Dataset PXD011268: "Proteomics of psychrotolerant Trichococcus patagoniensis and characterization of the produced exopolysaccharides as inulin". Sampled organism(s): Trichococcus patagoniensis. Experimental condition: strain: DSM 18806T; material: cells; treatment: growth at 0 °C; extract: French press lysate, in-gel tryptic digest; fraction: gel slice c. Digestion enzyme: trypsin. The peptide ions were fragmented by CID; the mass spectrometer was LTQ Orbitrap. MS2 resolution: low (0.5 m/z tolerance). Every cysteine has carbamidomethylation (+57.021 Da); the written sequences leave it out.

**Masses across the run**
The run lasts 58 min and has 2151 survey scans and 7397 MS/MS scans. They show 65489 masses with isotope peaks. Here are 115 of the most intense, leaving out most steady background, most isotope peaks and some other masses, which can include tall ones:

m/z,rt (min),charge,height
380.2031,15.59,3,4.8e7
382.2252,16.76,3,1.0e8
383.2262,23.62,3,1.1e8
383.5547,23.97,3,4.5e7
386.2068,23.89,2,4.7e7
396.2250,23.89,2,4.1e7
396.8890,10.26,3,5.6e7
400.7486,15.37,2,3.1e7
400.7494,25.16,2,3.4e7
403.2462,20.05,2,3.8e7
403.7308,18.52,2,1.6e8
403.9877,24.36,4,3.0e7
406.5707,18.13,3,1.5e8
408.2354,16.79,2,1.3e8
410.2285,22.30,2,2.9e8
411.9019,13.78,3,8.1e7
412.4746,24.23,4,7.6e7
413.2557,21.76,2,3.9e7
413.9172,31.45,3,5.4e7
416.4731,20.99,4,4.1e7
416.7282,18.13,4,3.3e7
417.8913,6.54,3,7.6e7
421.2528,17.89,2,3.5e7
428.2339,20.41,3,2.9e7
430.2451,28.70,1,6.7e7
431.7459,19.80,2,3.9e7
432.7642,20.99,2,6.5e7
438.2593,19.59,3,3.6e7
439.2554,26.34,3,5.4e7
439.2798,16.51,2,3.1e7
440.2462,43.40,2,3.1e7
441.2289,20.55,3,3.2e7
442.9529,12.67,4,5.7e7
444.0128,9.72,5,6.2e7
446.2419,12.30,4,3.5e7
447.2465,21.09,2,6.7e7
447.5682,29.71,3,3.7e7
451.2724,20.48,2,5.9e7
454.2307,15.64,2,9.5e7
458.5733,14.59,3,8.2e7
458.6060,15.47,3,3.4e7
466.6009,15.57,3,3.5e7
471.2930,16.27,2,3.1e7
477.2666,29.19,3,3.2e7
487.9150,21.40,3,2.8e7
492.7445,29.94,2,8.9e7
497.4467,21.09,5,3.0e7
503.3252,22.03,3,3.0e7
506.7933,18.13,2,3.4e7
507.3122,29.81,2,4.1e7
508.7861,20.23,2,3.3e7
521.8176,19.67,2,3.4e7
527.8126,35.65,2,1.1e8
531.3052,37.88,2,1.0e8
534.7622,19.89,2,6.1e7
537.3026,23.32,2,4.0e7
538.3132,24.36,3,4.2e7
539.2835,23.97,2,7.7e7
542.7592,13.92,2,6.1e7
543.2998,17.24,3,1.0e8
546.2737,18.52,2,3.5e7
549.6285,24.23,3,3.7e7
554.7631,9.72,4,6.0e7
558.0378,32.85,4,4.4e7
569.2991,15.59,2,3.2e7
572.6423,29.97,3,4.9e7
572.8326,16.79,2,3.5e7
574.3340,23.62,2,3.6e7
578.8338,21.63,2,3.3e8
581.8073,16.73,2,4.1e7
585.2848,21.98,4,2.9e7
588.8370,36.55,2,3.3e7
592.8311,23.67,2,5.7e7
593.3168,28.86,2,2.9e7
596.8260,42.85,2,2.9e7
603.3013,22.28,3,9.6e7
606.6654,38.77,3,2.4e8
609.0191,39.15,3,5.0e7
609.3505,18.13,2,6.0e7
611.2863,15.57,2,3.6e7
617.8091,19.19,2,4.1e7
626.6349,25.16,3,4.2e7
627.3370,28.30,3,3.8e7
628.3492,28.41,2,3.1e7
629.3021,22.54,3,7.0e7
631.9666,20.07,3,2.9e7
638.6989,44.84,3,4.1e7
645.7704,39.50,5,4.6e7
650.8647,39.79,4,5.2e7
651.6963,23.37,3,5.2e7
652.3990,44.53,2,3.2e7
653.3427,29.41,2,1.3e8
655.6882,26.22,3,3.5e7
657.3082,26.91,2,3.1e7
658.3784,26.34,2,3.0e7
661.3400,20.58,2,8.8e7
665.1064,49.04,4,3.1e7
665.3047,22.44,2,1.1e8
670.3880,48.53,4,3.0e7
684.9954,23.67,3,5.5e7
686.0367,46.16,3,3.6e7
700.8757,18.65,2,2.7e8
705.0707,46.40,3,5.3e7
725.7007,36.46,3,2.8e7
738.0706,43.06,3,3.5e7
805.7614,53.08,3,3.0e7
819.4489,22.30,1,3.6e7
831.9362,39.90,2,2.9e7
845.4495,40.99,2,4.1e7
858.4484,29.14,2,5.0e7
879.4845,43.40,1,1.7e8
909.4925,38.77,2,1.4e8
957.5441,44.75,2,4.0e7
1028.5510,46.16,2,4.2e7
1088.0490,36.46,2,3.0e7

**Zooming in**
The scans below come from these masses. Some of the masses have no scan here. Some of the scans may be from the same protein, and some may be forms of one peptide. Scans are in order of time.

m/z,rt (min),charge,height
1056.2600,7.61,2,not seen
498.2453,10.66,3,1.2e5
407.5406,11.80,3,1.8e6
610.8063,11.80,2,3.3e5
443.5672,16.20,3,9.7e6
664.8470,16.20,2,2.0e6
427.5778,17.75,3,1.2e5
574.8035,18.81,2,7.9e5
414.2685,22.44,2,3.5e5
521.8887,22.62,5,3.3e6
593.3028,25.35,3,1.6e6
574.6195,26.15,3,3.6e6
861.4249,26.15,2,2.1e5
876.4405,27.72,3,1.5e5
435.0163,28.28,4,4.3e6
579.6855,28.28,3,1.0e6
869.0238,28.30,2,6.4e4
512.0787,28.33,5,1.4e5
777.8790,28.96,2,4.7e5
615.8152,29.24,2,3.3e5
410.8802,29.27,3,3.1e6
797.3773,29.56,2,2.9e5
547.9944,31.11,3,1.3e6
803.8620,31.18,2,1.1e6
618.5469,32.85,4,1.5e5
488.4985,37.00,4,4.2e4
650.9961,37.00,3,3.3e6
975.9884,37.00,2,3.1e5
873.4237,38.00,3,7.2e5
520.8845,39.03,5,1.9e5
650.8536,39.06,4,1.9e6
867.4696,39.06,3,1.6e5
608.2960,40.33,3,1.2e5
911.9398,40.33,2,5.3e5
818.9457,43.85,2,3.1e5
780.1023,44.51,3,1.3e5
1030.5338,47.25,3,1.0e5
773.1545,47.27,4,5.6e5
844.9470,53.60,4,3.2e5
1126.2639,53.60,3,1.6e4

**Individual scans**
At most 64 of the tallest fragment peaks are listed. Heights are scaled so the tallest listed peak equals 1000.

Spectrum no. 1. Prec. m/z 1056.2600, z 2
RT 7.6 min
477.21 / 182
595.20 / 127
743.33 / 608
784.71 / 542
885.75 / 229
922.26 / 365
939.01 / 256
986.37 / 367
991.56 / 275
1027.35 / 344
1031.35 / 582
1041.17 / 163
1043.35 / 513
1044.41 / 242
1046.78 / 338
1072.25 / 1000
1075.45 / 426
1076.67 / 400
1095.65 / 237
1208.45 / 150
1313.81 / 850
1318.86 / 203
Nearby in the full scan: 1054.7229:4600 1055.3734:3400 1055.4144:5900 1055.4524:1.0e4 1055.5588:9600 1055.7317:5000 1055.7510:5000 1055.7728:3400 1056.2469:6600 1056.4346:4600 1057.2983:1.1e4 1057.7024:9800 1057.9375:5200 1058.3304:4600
Peak identities: no assignments
Candidate sequences: none found

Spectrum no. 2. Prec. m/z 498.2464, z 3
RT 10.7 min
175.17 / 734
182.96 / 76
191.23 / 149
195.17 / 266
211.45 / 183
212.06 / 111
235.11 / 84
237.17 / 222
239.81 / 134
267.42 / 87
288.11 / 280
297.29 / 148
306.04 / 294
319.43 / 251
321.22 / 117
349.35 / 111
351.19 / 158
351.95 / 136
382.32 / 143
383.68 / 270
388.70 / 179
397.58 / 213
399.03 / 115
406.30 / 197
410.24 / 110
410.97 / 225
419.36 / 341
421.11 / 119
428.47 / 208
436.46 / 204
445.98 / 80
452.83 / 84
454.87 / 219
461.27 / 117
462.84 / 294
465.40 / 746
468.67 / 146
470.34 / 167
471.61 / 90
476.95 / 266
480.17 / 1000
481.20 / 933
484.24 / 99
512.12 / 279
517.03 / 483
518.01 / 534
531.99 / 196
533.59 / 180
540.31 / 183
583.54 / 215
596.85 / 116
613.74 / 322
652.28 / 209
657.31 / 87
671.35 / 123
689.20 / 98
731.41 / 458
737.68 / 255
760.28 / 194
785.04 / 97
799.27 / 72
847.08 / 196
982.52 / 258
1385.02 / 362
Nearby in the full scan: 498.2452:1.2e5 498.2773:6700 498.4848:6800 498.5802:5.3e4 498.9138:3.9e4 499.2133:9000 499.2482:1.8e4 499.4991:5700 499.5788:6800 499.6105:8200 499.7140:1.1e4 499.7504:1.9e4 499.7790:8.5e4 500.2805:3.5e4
Peak identities: no assignments
Candidate sequences: no confident match

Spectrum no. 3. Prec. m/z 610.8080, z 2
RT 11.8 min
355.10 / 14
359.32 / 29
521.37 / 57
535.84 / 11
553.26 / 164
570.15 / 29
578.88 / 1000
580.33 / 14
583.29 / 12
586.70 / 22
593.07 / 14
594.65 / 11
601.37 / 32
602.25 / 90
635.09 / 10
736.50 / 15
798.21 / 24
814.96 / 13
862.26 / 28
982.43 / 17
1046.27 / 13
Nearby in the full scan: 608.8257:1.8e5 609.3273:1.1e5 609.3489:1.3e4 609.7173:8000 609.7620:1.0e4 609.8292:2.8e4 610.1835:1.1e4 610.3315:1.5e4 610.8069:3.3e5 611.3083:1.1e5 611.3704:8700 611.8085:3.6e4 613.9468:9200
Peak identities:
ion	m/z
y3 +ALR	359.32
y9 2+	553.26
b7	862.26
Candidate sequences:
* DVNRTM(+15.99)EALR | 99%
From: Putative dehydrogenase (C8U37_11045, A0A2T5IJY0)

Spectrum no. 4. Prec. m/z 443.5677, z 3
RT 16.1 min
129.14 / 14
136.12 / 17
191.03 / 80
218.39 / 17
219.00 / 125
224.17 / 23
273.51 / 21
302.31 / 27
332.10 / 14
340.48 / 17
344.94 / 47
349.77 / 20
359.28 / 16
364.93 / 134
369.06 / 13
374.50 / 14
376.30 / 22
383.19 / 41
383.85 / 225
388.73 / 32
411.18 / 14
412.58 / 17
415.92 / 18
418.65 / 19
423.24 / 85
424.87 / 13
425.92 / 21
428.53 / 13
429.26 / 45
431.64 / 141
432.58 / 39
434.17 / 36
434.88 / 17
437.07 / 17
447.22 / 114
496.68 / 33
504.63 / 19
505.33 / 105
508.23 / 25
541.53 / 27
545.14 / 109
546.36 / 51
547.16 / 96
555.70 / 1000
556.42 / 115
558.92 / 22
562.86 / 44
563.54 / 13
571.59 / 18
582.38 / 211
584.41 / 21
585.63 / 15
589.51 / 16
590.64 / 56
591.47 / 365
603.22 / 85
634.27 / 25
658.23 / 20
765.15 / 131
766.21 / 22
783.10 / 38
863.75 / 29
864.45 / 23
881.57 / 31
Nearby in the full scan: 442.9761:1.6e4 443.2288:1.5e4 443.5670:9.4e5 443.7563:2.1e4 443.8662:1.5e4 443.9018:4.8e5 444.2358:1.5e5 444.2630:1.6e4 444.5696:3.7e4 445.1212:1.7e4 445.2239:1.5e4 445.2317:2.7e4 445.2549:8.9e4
Peak identities:
ion	m/z
y3 +TKK	376.30
y4 +A	447.22
y4 2+	224.17
y6 +GV	603.22
y6 2+	302.31
y7 2+ +Y	383.85
y9 2+ +QD	505.33
y10 2+ +T	555.70
y11 2+ +A	591.47
b2 +FA	219.00
b7	783.10
y4-H2O	429.26
y10-H2O 3+	364.93
y11-H2O 2+	582.38
b5-H2O	545.14
b7-H2O	765.15
a2	191.03
y10-NH3 2+ or y10-H2O 2+	547.16
Candidate sequences:
* FATQDYGVATKK | 99%
From: Amino acid ABC transporter substrate-binding protein (PAAT family) (C8U37_11425, A0A2T5IHG3)

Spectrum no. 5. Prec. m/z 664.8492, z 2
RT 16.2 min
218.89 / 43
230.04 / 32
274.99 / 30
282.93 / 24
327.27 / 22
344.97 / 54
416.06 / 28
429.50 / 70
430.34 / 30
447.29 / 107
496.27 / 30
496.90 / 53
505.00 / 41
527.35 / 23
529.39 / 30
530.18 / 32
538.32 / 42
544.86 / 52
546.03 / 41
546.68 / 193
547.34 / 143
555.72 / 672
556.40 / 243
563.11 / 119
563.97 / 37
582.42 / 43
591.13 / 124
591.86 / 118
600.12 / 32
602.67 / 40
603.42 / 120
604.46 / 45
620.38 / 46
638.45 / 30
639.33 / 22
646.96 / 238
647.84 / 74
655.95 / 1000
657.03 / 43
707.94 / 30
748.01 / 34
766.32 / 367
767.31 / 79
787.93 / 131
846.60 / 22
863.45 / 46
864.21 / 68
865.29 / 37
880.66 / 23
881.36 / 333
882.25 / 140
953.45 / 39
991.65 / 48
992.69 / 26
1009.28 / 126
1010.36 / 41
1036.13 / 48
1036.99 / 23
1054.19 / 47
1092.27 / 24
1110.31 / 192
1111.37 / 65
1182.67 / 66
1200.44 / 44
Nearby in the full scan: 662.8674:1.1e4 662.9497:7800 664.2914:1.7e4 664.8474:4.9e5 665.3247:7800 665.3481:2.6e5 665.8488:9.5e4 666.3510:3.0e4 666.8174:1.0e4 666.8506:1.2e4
Same neutral mass as scan 4, at another charge and at about the same time. The peaks in common include scan 4's b2, y4, y6, y10 2+ and y11 2+.
Peak identities:
ion	m/z
y2 +KK	274.99
y4 +AT	447.29
y6 +GV	603.42
y7 +Y	766.32
y8 +D	881.36
y9 +Q	1009.28
y10 +T	1110.31
y10 2+	555.72
y11 2+ +A	591.13
b2 +FA	218.89
b5 +TQD	563.11
b9	953.45
b11 +TK	1182.67
y8-H2O	863.45
y10-H2O 2+	546.68
precursor-H2O 2+	655.95
b5 isotope	563.97
y6 isotope	604.46
y7 isotope	767.31
y9 isotope	1010.36
y10 isotope	1111.37
Candidate sequences:
* FATQDYGVATKK | 99%
From: Amino acid ABC transporter substrate-binding protein (PAAT family) (C8U37_11425, A0A2T5IHG3)

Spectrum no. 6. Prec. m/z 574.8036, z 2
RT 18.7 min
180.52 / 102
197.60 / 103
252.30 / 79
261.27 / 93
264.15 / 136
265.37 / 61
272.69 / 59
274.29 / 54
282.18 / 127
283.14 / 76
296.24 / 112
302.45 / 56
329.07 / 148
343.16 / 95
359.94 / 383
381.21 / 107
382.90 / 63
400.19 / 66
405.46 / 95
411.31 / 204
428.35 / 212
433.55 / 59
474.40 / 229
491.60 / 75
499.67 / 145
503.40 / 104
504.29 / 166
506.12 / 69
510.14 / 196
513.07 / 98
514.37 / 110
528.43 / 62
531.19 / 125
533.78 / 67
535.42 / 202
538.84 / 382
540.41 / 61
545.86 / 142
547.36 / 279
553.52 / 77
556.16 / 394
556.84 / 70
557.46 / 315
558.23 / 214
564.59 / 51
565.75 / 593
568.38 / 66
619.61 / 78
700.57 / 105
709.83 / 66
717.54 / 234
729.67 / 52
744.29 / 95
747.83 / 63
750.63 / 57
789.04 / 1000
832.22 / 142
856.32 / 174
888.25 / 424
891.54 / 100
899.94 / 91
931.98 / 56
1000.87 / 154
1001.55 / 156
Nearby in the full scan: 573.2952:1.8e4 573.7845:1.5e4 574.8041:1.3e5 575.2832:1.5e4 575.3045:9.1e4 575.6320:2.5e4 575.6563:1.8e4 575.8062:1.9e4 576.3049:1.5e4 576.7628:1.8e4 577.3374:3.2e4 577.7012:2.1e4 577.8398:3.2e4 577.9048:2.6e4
Peak identities:
ion	m/z
y9	789.04
y10 +V	888.25
y11 +L	1001.55
b3 +M(+15.99)LV	359.94
precursor-H2O 2+	565.75
Candidate sequences:
* M(+15.99)LVGGIEAGGTK | 85%
From: Fructokinase (C8U37_1209, A0A2T5ID84)

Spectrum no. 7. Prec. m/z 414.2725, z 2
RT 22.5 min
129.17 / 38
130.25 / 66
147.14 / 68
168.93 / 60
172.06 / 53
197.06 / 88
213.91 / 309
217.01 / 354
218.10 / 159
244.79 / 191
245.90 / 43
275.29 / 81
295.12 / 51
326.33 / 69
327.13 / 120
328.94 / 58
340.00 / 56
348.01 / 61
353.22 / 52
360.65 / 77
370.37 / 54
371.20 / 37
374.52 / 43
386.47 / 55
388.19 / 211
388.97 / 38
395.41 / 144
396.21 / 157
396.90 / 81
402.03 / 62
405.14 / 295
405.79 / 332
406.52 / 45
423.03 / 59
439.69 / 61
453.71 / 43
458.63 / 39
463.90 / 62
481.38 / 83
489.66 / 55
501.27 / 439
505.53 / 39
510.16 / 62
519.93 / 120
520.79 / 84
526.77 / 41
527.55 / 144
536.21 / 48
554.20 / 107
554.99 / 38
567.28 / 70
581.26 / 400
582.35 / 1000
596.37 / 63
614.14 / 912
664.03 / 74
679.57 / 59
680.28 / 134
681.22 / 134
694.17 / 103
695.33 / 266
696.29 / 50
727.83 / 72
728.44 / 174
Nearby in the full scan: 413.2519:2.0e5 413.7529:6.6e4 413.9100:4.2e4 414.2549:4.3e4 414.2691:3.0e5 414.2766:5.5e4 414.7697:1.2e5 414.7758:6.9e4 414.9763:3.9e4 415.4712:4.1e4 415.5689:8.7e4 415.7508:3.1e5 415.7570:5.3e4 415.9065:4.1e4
Peak identities:
ion	m/z
y1 +K	147.14
y3 +LQ	388.19
y4 +I	501.27
y6 +NI	728.44
b2 +VN	213.91
b3 +I	327.13
b6 +ILQ	681.22
y5-H2O	596.37
b2-NH3	197.06
b5-NH3	536.21
precursor-H2O 2+	405.14
Candidate sequences:
* VNIILQK | 99%
From: DGQHR domain-containing protein (C8U37_10871, A0A2T5IL02)

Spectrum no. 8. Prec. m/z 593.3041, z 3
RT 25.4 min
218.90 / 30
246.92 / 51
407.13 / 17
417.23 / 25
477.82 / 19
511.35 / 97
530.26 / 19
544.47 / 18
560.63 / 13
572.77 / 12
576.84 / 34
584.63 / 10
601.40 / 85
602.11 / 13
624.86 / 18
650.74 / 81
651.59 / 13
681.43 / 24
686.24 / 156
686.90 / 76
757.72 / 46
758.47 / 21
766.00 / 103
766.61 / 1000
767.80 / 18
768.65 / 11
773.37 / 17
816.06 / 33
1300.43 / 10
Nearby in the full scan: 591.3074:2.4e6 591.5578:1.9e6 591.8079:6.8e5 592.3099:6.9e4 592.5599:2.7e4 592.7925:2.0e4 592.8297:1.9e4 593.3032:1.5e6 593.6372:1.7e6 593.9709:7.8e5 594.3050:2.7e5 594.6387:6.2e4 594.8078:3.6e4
Peak identities:
ion	m/z
y3 +LER	417.23
y6 +NEL	773.37
y10 2+	601.40
y11 2+ +V	650.74
y12 2+ +A	686.24
y13 2+ +C	766.61
y13 3+	511.35
y14 2+ +V	816.06
b2 +FV	246.92
b3 +C	407.13
b12 2+	681.43
a2	218.90
Candidate sequences:
* FVCAVGNEKNELLER | 99%
From: Fructokinase (C8U37_1209, A0A2T5ID84)

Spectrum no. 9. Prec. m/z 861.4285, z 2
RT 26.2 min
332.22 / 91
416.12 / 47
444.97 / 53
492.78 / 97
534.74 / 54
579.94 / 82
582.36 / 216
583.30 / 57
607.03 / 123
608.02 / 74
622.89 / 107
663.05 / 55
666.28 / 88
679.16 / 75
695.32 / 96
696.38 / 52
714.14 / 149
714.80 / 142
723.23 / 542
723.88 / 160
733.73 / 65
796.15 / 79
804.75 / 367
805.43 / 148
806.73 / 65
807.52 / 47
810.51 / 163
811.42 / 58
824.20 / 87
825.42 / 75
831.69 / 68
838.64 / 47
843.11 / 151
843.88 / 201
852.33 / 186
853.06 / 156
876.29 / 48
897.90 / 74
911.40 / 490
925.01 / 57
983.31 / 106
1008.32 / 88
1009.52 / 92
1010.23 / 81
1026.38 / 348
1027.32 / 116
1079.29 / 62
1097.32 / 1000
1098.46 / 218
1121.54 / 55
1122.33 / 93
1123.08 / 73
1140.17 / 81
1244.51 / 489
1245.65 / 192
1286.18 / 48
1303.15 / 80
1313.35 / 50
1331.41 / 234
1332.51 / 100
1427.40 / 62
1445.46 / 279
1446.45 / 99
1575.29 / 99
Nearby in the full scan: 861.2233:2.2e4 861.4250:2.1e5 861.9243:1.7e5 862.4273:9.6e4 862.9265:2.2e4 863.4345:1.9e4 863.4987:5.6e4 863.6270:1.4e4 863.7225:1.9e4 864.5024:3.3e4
Peak identities:
ion	m/z
y3 +GKK	332.22
y5 +YS	582.36
y6 +I	695.32
y7 +E	824.20
y8 +S	911.40
y9 +D	1026.38
y10 +A	1097.32
y11 +F	1244.51
y11 2+	622.89
y12 +S	1331.41
y12 2+	666.28
y13 +N	1445.46
y13 2+	723.23
y14 2+ +Y	804.75
b10	1140.17
y9-H2O	1008.32
y10-H2O	1079.29
b5-H2O	607.03
b6-NH3	679.16
b9-NH3	1010.23
b10-H2O	1122.33
precursor-H2O 2+	852.33
y5 isotope	583.30
y10 isotope	1098.46
y11 isotope	1245.65
y12 isotope	1332.51
y13 isotope	1446.45
Candidate sequences:
* IYNSFADSEIYSGKK | 99%
From: Putative dehydrogenase (C8U37_11045, A0A2T5IJY0)

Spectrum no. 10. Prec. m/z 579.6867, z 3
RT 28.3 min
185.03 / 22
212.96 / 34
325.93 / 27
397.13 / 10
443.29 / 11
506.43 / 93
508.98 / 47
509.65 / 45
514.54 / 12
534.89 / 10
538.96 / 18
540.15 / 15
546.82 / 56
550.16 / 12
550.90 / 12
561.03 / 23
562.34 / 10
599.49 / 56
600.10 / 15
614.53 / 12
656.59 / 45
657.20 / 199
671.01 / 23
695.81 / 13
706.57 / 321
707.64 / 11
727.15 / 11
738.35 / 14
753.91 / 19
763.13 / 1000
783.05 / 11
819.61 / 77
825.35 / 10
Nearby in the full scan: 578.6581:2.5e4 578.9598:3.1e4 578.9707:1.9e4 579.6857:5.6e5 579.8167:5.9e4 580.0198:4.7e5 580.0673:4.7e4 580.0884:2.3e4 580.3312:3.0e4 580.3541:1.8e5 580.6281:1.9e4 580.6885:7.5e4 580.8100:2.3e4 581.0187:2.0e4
Peak identities:
ion	m/z
y8 2+	506.43
y10 2+ +AD	599.49
y11 2+ +D	657.20
y12 2+ +V	706.57
y13 2+ +L	763.13
y13 3+	508.98
y14 2+ +L	819.61
y14 3+	546.82
b2 +VL	212.96
b3 +L	325.93
a2	185.03
Candidate sequences:
* VLLVDADLRKPTLQR | 98%
From: Tyrosine-protein kinase CpsD (C8U37_102132, A0A2T5IQE0)

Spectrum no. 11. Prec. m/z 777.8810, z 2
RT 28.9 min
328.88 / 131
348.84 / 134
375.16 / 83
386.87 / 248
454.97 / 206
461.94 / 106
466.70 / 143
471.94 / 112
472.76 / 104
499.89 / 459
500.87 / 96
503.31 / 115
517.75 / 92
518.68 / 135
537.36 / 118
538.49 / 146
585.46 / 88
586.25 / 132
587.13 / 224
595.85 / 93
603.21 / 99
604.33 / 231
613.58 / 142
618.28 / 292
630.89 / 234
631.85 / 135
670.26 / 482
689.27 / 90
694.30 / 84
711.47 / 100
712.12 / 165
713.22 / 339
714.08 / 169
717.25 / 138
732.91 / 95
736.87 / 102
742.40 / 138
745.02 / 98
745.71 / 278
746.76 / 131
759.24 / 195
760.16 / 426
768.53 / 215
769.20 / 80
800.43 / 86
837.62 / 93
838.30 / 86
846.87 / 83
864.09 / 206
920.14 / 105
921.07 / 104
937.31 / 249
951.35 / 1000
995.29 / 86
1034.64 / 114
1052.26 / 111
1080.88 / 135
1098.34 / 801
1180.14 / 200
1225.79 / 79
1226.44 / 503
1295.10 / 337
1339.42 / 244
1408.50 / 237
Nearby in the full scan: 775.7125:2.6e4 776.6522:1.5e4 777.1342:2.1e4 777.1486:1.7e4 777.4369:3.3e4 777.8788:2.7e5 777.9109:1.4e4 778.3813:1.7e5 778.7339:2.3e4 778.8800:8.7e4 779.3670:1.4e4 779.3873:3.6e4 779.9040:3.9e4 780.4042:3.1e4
Peak identities:
ion	m/z
y3 +DLK	375.16
y4 +Q	503.31
y5 +D	618.28
y6 +V	717.25
y7 +M(+15.99)	864.09
y8 +S	951.35
y9 +F	1098.34
y10 +Q	1226.44
y11 +I	1339.42
y11 2+	670.26
b3 +TNI	328.88
b5 +QF	604.33
b7 +SM(+15.99)	838.30
b8 +V	937.31
b9 +D	1052.26
b12 +QDL	1408.50
b5-H2O	586.25
b5-NH3	587.13
Candidate sequences:
* TNIQFSM(+15.99)VDQDLK | 99%
From: Tyrosine-protein kinase CpsD (C8U37_102132, A0A2T5IQE0)

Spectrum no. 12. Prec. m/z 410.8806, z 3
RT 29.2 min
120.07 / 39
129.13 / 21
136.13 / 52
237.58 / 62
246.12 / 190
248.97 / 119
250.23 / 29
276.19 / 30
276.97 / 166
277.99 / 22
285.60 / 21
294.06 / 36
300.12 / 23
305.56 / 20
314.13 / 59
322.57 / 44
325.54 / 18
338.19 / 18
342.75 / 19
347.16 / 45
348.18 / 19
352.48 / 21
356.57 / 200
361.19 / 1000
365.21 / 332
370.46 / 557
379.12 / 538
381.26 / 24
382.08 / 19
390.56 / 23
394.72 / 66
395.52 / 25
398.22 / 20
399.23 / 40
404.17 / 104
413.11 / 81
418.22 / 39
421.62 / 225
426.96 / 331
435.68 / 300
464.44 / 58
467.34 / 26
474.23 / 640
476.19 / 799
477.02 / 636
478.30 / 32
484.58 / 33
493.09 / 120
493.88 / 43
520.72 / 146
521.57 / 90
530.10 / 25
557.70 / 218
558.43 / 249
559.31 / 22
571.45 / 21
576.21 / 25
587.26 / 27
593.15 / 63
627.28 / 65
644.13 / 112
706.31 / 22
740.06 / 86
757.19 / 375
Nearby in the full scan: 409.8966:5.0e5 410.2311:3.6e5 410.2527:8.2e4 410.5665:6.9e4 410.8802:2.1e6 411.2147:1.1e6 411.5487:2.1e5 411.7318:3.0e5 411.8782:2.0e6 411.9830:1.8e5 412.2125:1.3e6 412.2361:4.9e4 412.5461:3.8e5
Peak identities:
ion	m/z
y2 +AR	246.12
y3 +D	361.19
y4 +L	474.23
y5 +L	587.26
b6	644.13
b6 2+	322.57
b7 +L	757.19
b7 2+	379.12
b8 2+ +L	435.68
b9 2+ +D	493.09
b4-H2O	365.21
immonium F	120.07
Candidate sequences:
* SSHAFNLLDAR | 99%
From: Glycine--tRNA ligase alpha subunit (glyQ, A0A2T5IKB3)

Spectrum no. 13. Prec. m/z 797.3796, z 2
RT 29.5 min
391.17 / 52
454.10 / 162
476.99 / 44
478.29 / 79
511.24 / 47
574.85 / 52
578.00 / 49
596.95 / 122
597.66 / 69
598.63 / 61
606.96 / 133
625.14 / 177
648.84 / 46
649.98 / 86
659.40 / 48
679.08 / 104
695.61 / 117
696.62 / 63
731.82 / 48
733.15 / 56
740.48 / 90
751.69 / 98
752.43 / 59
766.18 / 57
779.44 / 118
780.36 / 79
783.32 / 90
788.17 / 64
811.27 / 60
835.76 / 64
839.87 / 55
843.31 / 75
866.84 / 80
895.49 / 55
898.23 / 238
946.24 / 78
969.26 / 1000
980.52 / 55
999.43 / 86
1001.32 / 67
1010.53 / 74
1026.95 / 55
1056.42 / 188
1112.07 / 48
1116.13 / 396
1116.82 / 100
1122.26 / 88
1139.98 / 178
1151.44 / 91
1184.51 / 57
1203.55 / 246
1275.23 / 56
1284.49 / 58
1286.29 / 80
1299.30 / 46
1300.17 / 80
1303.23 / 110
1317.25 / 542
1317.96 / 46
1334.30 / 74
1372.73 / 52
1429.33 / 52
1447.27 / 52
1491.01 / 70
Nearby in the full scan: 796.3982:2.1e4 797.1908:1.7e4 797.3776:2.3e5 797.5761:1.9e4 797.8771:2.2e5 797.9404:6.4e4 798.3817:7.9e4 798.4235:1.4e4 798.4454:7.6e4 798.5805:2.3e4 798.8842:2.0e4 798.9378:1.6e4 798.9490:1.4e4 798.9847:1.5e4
Relative to scan 9, the neutral mass is about 128.10 Da lighter. Shifted by that mass: that scan's y5 to 454.10 (y4 here), y8 to 783.32 (y7 here), y10 to 969.26 (y9 here), y11 to 1116.13 (y10 here), y12 to 1203.55 (y11 here).
Peak identities:
ion	m/z
y4	454.10
y7 +SEI	783.32
y9 +AD	969.26
y10 +F	1116.13
y11 +S	1203.55
y12 +N	1317.25
b3 +IYN	391.17
b5 +SF	625.14
b7 +AD	811.27
b11	1303.23
y7-NH3	766.18
y12-H2O	1299.30
b5-H2O	606.96
b10-H2O	1122.26
b11-NH3	1286.29
b13-H2O	1429.33
a5	596.95
b6-NH3 or y6-NH3	679.08
y8 or b8	898.23
precursor-H2O 2+	788.17
Candidate sequences:
* IYNSFADSEIYSGK | 99%
From: Putative dehydrogenase (C8U37_11045, A0A2T5IJY0)

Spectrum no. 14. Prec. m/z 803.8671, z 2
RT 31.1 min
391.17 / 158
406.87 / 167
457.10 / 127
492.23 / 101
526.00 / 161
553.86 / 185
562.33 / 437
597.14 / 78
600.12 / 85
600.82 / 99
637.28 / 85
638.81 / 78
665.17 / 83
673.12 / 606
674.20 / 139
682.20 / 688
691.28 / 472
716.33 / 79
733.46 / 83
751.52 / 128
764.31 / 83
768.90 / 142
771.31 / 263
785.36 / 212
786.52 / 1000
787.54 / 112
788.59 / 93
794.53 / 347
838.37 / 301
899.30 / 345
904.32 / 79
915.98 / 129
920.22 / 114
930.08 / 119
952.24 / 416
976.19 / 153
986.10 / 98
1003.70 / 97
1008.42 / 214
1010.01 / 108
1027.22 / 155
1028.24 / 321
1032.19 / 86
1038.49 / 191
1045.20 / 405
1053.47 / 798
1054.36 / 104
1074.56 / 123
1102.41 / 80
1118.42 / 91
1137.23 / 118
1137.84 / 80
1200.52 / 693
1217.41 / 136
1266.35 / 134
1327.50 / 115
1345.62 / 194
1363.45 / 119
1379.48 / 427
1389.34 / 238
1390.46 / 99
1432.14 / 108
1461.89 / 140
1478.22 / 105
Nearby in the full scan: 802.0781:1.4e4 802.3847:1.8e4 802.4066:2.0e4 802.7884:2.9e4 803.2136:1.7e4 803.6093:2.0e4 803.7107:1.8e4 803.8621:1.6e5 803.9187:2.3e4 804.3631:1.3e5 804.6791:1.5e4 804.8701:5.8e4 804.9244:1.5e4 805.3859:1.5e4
Peak identities:
ion	m/z
y3 +ESR	391.17
y5 +GN	562.33
y6 +E	691.28
y7 +F	838.37
y8 +N	952.24
y9 +T	1053.47
y10 +F	1200.52
y10 2+	600.82
y11 +Y	1363.45
y11 2+	682.20
b9	1045.20
b10 +G	1102.41
b12 +NE	1345.62
b6-H2O	637.28
b12-H2O	1327.50
y13-H2O 2+ or b7-H2O	751.52
precursor-H2O 2+	794.53
y9 isotope	1054.36
Candidate sequences:
* SGVYFTNFEGNESR | 99%
From: DGQHR domain-containing protein (C8U37_10871, A0A2T5IL02)

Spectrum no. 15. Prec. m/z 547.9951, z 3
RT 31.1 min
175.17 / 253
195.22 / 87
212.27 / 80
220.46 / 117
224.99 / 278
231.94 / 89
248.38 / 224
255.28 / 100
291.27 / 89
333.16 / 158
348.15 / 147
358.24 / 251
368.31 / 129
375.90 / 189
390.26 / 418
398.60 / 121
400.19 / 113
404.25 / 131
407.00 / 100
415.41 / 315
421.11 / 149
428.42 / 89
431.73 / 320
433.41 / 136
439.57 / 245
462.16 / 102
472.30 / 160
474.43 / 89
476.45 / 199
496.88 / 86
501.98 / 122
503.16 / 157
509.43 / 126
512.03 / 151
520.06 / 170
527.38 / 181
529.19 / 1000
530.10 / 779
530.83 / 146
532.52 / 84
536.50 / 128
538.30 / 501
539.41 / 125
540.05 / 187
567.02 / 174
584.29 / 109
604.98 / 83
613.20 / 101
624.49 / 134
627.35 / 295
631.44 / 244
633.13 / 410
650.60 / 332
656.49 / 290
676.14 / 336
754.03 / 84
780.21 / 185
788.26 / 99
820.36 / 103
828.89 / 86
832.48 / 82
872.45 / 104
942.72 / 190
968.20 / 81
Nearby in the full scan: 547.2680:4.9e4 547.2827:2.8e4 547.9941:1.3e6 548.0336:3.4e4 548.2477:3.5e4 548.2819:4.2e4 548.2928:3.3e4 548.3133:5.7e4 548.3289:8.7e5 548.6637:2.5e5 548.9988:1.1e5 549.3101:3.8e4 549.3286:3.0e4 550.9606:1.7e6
Peak identities: no assignments
Candidate sequences: not identified

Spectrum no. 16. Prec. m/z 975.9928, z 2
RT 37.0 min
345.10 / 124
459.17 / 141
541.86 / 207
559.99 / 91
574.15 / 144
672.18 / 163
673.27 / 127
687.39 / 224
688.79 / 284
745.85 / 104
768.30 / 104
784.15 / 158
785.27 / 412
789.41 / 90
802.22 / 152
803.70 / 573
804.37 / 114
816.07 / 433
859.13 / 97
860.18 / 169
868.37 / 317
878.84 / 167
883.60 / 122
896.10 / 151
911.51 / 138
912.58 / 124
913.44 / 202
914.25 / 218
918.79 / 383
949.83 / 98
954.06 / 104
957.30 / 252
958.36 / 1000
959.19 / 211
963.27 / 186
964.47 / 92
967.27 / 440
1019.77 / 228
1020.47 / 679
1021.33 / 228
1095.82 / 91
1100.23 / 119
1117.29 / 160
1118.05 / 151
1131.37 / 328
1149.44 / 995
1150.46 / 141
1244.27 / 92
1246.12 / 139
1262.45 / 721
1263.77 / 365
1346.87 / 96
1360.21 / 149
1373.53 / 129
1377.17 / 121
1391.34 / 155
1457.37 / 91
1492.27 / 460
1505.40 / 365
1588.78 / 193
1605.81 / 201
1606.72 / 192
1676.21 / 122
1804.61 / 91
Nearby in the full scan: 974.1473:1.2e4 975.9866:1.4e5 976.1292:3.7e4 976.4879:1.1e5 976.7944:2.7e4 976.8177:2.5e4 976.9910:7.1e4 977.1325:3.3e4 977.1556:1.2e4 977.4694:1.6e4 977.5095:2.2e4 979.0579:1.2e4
Peak identities:
ion	m/z
y4	459.17
y5 +D	574.15
y7 +EI	816.07
y8 +F	963.27
y9 +G	1020.47
y10 +E	1149.44
y11 +I	1262.45
y12 +E	1391.34
y13 +N	1505.40
y14 2+ +T	803.70
y15 2+ +E	868.37
y16 2+ +T	918.79
b3 +NTE	345.10
b5 +TN	559.99
b7 +EI	802.22
b13	1492.27
b16 +IAK	1804.61
y12-H2O	1373.53
b5-H2O	541.86
b6-NH3	672.18
b7-H2O	784.15
b7-NH3	785.27
b8-NH3	914.25
b10-H2O	1117.29
y6 or y12-H2O 2+	687.39
y8 isotope	964.47
y9 isotope	1021.33
y10 isotope	1150.46
Candidate sequences:
* NTETNEIEGFEIDIAKK | 99%
From: Amino acid ABC transporter substrate-binding protein (PAAT family) (C8U37_11425, A0A2T5IHG3)

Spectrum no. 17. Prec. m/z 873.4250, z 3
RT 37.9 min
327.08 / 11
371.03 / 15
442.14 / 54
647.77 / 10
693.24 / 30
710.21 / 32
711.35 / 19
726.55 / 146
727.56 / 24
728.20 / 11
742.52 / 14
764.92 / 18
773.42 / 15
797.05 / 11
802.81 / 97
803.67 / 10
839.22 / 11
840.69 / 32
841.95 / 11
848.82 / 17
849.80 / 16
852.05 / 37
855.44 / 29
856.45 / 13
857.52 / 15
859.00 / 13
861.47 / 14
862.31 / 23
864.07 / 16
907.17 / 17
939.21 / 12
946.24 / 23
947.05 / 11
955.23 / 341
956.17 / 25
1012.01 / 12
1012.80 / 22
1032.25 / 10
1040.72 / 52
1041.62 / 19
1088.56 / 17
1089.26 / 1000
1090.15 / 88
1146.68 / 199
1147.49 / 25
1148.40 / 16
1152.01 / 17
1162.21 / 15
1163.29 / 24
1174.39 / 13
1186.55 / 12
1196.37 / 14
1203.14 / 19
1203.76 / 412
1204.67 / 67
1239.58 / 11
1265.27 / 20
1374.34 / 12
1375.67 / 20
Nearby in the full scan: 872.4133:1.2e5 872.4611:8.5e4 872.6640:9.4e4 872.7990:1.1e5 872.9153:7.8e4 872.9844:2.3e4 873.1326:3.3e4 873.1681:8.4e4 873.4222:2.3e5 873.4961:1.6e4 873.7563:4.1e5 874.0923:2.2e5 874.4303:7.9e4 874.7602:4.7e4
Peak identities:
ion	m/z
y15 2+	955.23
y17 2+ +GN	1040.72
y18 2+ +P	1089.26
y18 3+	726.55
y19 2+ +D	1146.68
y20 2+ +N	1203.76
y20 3+	802.81
b4	442.14
b7 +PGN	710.21
b7-NH3	693.24
b7 isotope	711.35
Candidate sequences:
* VLNDPGNPDTIEDYERWTQISR | 90%
From: Putative dehydrogenase (C8U37_11045, A0A2T5IJY0)

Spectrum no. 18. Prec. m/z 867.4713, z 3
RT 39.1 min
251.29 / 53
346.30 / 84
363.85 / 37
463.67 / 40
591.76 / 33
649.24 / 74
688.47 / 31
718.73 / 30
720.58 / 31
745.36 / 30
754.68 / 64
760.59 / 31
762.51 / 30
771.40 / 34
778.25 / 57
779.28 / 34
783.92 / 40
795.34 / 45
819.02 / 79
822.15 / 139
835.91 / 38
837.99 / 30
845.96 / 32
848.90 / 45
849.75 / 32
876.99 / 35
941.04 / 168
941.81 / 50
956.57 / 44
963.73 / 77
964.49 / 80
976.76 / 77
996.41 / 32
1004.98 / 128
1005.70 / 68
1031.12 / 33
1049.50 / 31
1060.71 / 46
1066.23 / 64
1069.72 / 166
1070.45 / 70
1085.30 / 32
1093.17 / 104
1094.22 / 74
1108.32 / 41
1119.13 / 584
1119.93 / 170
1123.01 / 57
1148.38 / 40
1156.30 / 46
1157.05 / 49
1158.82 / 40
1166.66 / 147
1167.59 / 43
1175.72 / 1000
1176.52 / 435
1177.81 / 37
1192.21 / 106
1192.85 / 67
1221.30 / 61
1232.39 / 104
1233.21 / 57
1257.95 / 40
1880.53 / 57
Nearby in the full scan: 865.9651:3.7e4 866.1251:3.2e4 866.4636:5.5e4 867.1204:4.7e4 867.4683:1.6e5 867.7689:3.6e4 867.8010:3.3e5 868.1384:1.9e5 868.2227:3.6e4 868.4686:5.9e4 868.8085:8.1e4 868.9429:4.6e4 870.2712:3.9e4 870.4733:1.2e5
Peak identities:
ion	m/z
y7	649.24
y8 +E	778.25
y9 +W	964.49
y10 +E	1093.17
y11 +K	1221.30
y13 2+ +NT	718.73
y14 2+ +S	762.51
y15 2+ +F	835.91
y17 2+ +PI	941.04
y18 2+ +K	1004.98
y19 2+ +E	1069.72
y20 2+ +V	1119.13
y21 2+ +I	1175.72
y22 2+ +L	1232.39
y22 3+	822.15
b21 2+	1192.21
y21-H2O 2+	1166.66
b13-H2O 2+	745.36
a9	1049.50
y8 isotope	779.28
y10 isotope	1094.22
Candidate sequences:
* HLIVEKPIFSNTKEWEAAFAAAK | 99%
From: Putative dehydrogenase (C8U37_11045, A0A2T5IJY0)

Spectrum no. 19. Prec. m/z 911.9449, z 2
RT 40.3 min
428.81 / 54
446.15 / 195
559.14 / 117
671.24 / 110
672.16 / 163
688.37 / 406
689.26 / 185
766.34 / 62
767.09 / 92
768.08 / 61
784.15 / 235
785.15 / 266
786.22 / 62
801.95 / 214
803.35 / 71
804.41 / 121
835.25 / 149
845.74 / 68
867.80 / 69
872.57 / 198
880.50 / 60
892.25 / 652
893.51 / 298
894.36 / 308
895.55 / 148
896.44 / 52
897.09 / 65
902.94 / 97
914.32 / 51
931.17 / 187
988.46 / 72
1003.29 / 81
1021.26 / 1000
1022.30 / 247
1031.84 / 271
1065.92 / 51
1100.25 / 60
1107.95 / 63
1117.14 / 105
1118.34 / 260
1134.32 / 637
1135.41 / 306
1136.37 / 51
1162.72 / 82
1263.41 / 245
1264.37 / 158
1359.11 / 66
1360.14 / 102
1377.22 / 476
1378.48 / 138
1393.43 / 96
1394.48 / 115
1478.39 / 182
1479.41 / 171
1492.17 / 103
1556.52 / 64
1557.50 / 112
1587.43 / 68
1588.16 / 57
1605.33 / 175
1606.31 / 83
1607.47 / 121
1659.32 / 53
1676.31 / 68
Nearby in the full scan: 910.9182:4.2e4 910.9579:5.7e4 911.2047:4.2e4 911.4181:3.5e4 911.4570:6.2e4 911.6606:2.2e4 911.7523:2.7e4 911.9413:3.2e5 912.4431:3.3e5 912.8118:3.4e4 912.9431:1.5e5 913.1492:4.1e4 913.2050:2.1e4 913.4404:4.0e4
Relative to scan 16, the neutral mass is about 128.10 Da lighter. Recurring here: scan 16's b7. Shifted by that mass: that scan's b16 to 1676.31 (b15 here), y7 to 688.37 (y6 here), y8 to 835.25 (y7 here), y9 to 892.25 (y8 here), y10 to 1021.26 (y9 here).
Peak identities:
ion	m/z
y5	559.14
y6 +E	688.37
y7 +F	835.25
y8 +G	892.25
y9 +E	1021.26
y10 +I	1134.32
y11 +E	1263.41
y13 +TN	1478.39
y14 +E	1607.47
y14 2+	804.41
b7	801.95
b8 +E	931.17
b14	1605.33
b15 +A	1676.31
y9-H2O	1003.29
y15-H2O 2+	845.74
b4-NH3	428.81
b6-NH3	672.16
b7-H2O	784.15
b7-NH3	785.15
b8-NH3	914.32
b10-H2O	1117.14
b10-NH3	1118.34
b14-H2O	1587.43
b15-NH3	1659.32
y4 or b4	446.15
y6-NH3 or b6-H2O	671.24
y12 or b12	1377.22
precursor-H2O 2+	902.94
y6 isotope	689.26
b7-NH3 isotope	786.22
y9 isotope	1022.30
y10 isotope	1135.41
y13 isotope	1479.41
b14 isotope	1606.31
Candidate sequences:
* NTETNEIEGFEIDIAK | 99%
From: Amino acid ABC transporter substrate-binding protein (PAAT family) (C8U37_11425, A0A2T5IHG3)

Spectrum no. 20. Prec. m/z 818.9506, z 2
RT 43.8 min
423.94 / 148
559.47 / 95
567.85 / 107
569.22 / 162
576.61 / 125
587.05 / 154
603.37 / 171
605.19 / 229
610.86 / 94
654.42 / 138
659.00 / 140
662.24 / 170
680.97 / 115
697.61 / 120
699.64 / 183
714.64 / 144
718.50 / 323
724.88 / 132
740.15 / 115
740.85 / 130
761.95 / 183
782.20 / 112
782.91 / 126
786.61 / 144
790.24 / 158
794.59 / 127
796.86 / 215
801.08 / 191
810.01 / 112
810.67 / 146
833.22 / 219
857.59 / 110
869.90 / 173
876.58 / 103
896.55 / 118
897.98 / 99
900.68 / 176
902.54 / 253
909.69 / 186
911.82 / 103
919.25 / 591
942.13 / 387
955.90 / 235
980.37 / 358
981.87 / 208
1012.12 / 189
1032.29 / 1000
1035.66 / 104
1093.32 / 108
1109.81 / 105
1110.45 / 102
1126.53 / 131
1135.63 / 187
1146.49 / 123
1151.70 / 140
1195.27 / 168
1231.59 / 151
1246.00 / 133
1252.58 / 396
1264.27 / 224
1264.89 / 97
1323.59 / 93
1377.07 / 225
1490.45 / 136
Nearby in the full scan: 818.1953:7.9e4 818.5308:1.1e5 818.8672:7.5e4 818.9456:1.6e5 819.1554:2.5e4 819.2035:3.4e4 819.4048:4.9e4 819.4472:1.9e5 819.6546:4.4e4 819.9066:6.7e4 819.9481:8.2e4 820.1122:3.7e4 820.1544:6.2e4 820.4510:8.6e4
Peak identities:
ion	m/z
y8	919.25
y9 +L	1032.29
y10 +Y	1195.27
y11 +G	1252.58
y12 +A	1323.59
y12 2+	662.24
b6	605.19
b8 +LD	833.22
b12	1264.27
b14 +IL	1490.45
b5-H2O	423.94
b6-H2O	587.05
y13 2+ or b7	718.50
precursor-H2O 2+	810.01
Candidate sequences:
* SILAGYLDDSTQILK | 99%
From: Amino acid ABC transporter substrate-binding protein (PAAT family) (C8U37_11425, A0A2T5IHG3)

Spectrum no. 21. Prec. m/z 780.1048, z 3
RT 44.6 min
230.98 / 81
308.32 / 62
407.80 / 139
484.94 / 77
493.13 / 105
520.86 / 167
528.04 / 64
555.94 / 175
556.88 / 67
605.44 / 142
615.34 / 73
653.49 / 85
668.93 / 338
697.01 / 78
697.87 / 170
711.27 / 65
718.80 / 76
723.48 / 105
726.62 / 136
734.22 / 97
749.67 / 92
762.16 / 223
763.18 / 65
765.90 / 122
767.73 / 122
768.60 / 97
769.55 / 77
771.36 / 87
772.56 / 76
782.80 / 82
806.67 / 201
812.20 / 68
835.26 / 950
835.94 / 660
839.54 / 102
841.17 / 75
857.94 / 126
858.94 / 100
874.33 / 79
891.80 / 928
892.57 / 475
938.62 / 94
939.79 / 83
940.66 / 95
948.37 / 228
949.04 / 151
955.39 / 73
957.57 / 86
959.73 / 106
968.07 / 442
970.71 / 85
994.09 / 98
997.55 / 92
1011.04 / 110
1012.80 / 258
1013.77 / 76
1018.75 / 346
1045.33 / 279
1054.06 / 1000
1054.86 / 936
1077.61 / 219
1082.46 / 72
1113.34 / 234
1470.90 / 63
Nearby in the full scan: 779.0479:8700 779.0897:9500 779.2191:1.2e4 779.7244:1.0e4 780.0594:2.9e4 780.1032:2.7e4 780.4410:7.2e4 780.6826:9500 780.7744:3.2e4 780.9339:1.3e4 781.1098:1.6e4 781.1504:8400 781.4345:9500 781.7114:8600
Peak identities:
ion	m/z
y10	1113.34
y14 2+	749.67
y15 2+ +D	806.67
y16 2+ +G	835.26
y17 2+ +L	891.80
y18 2+ +I	948.37
y19 2+ +E	1012.80
y20 2+ +E	1077.61
y20 3+	718.80
b5	555.94
b8 +LGD	841.17
b14 2+	734.22
b19 2+	968.07
b21 2+ +KT	1082.46
a5	528.04
b6 or b13-H2O 2+	668.93
b5 isotope	556.88
Candidate sequences:
* LAEEILGDAEAIELVPVTAKTR | 99%
From: Amino acid ABC transporter substrate-binding protein (PAAT family) (C8U37_11425, A0A2T5IHG3)

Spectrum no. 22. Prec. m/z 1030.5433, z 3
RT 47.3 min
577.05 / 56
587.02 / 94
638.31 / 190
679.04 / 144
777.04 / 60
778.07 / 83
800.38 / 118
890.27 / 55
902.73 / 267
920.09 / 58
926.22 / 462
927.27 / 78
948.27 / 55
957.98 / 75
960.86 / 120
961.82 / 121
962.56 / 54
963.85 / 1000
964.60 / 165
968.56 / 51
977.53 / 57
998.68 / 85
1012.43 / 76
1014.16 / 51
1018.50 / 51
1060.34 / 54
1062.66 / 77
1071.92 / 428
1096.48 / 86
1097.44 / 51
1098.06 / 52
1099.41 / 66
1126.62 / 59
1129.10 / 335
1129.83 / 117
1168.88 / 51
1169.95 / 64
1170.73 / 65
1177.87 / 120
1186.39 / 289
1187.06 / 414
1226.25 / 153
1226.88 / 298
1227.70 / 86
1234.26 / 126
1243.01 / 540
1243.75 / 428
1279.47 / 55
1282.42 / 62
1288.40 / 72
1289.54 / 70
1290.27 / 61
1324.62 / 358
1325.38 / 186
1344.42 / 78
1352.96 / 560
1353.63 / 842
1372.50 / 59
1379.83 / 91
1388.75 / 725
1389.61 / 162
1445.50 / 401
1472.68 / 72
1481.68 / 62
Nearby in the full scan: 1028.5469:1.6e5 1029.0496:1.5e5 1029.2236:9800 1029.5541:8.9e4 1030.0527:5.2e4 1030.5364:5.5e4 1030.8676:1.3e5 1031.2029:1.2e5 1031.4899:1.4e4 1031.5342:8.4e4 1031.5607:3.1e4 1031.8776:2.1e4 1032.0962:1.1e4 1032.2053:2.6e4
Peak identities:
ion	m/z
y6	638.31
y12 2+	679.04
y14 2+ +KD	800.38
y17 2+ +QIL	977.53
y19 2+ +ST	1071.92
y20 2+ +D	1129.10
y21 2+ +D	1187.06
y22 2+ +L	1243.01
y23 2+ +Y	1324.62
y24 2+ +G	1353.63
y24 3+	902.73
y25 2+ +A	1388.75
y25 3+	926.22
y26 2+ +L	1445.50
y26 3+	963.85
b22 2+	1226.88
y21-H2O 2+	1177.87
y22-H2O 2+	1234.26
y25-H2O 2+	1379.83
b20-H2O 2+ or b20-NH3 2+	1096.48
Candidate sequences:
* SILAGYLDDSTQILKDRFATQDYGVATK | 99%
From: Amino acid ABC transporter substrate-binding protein (PAAT family) (C8U37_11425, A0A2T5IHG3)

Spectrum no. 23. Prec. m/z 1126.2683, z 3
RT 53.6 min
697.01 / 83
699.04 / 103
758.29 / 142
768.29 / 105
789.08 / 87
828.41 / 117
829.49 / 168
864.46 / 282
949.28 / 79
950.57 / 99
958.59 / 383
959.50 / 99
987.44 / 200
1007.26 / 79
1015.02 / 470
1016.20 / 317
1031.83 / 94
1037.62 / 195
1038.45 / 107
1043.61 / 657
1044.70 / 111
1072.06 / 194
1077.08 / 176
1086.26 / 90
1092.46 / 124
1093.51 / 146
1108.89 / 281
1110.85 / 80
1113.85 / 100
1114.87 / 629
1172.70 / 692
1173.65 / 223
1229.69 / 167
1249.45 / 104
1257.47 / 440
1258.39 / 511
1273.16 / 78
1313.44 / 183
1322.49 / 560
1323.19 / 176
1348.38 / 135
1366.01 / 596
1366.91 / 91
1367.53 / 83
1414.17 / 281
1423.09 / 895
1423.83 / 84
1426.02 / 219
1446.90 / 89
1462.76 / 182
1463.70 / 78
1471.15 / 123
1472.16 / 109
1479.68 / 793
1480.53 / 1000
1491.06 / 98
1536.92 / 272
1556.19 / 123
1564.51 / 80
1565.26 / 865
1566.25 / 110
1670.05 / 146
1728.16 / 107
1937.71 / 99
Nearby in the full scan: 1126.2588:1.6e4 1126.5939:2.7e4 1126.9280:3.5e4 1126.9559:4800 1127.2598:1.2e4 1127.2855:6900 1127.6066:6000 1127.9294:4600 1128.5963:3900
Peak identities:
ion	m/z
y16 2+	864.46
y18 2+ +TS	958.59
y19 2+ +L	1015.02
y22 2+ +TTL	1172.70
y24 2+ +GL	1257.47
y25 2+ +E	1322.49
y26 2+ +S	1366.01
y27 2+ +N	1423.09
y28 2+ +N	1479.68
y30 3+ +GL	1043.61
y25-H2O 2+	1313.44
b30 2+ or y30 2+	1565.26
Candidate sequences:
* TFGLNNSEGLTTLLTSPDKEAADVINKIEGTK | 99%
From: Tyrosine-protein kinase CpsD (C8U37_102132, A0A2T5IQE0)

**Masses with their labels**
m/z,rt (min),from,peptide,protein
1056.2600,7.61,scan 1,not assigned,-
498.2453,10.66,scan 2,not assigned,-
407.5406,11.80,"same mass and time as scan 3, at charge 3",DVNRTM(+15.99)EALR,Putative dehydrogenase (A0A2T5IJY0)
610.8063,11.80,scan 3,DVNRTM(+15.99)EALR,Putative dehydrogenase (A0A2T5IJY0)
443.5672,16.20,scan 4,FATQDYGVATKK,Amino acid ABC transporter substrate-binding protein (PAAT family) (A0A2T5IHG3)
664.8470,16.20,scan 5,FATQDYGVATKK,Amino acid ABC transporter substrate-binding protein (PAAT family) (A0A2T5IHG3)
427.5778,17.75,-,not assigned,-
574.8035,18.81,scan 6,M(+15.99)LVGGIEAGGTK,Fructokinase (A0A2T5ID84)
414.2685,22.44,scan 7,VNIILQK,DGQHR domain-containing protein (A0A2T5IL02)
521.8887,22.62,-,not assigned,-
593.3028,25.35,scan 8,FVCAVGNEKNELLER,Fructokinase (A0A2T5ID84)
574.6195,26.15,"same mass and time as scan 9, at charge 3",IYNSFADSEIYSGKK,Putative dehydrogenase (A0A2T5IJY0)
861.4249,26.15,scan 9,IYNSFADSEIYSGKK,Putative dehydrogenase (A0A2T5IJY0)
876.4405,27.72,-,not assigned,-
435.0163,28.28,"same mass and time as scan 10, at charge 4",VLLVDADLRKPTLQR,Tyrosine-protein kinase CpsD (A0A2T5IQE0)
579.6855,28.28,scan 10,VLLVDADLRKPTLQR,Tyrosine-protein kinase CpsD (A0A2T5IQE0)
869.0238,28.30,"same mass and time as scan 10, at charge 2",VLLVDADLRKPTLQR,Tyrosine-protein kinase CpsD (A0A2T5IQE0)
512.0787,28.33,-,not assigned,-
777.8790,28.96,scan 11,TNIQFSM(+15.99)VDQDLK,Tyrosine-protein kinase CpsD (A0A2T5IQE0)
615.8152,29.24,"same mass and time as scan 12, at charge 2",SSHAFNLLDAR,glyQ
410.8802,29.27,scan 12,SSHAFNLLDAR,glyQ
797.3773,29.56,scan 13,IYNSFADSEIYSGK,Putative dehydrogenase (A0A2T5IJY0)
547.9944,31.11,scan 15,not assigned,-
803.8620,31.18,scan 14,SGVYFTNFEGNESR,DGQHR domain-containing protein (A0A2T5IL02)
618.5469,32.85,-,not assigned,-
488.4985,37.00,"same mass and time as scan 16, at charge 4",NTETNEIEGFEIDIAKK,Amino acid ABC transporter substrate-binding protein (PAAT family) (A0A2T5IHG3)
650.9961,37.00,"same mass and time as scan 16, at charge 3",NTETNEIEGFEIDIAKK,Amino acid ABC transporter substrate-binding protein (PAAT family) (A0A2T5IHG3)
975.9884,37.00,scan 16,NTETNEIEGFEIDIAKK,Amino acid ABC transporter substrate-binding protein (PAAT family) (A0A2T5IHG3)
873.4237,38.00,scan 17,VLNDPGNPDTIEDYERWTQISR,Putative dehydrogenase (A0A2T5IJY0)
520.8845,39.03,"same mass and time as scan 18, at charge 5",HLIVEKPIFSNTKEWEAAFAAAK,Putative dehydrogenase (A0A2T5IJY0)
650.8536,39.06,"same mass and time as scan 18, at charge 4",HLIVEKPIFSNTKEWEAAFAAAK,Putative dehydrogenase (A0A2T5IJY0)
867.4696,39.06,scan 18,HLIVEKPIFSNTKEWEAAFAAAK,Putative dehydrogenase (A0A2T5IJY0)
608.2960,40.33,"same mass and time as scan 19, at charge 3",NTETNEIEGFEIDIAK,Amino acid ABC transporter substrate-binding protein (PAAT family) (A0A2T5IHG3)
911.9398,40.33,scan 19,NTETNEIEGFEIDIAK,Amino acid ABC transporter substrate-binding protein (PAAT family) (A0A2T5IHG3)
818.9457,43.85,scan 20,SILAGYLDDSTQILK,Amino acid ABC transporter substrate-binding protein (PAAT family) (A0A2T5IHG3)
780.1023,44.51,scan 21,LAEEILGDAEAIELVPVTAKTR,Amino acid ABC transporter substrate-binding protein (PAAT family) (A0A2T5IHG3)
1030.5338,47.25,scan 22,SILAGYLDDSTQILKDRFATQDYGVATK,Amino acid ABC transporter substrate-binding protein (PAAT family) (A0A2T5IHG3)
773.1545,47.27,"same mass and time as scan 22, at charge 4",SILAGYLDDSTQILKDRFATQDYGVATK,Amino acid ABC transporter substrate-binding protein (PAAT family) (A0A2T5IHG3)
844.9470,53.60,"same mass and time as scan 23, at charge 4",TFGLNNSEGLTTLLTSPDKEAADVINKIEGTK,Tyrosine-protein kinase CpsD (A0A2T5IQE0)
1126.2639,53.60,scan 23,TFGLNNSEGLTTLLTSPDKEAADVINKIEGTK,Tyrosine-protein kinase CpsD (A0A2T5IQE0)

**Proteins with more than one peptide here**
- Scans 3, 9, 13, 17 and 18: 5 peptides of Putative dehydrogenase (C8U37_11045, A0A2T5IJY0). These scans cover residues 89-111, 231-245 and 290-321 of its 331 residues.
- Scans 4, 5, 16, 19, 20, 21 and 22: 6 peptides of Amino acid ABC transporter substrate-binding protein (PAAT family) (C8U37_11425, A0A2T5IHG3). These scans cover residues 69-107 and 216-244 of its 277 residues.
- Scans 6 and 8: 2 peptides of Fructokinase (C8U37_1209, A0A2T5ID84). These scans cover residues 1-27 of its 286 residues.
- Scans 7 and 14: 2 peptides of DGQHR domain-containing protein (C8U37_10871, A0A2T5IL02). These scans cover residues 118-131 and 331-337 of its 397 residues.
- Scans 10, 11 and 23: 3 peptides of Tyrosine-protein kinase CpsD (C8U37_102132, A0A2T5IQE0). These scans cover residues 41-53 and 84-130 of its 252 residues.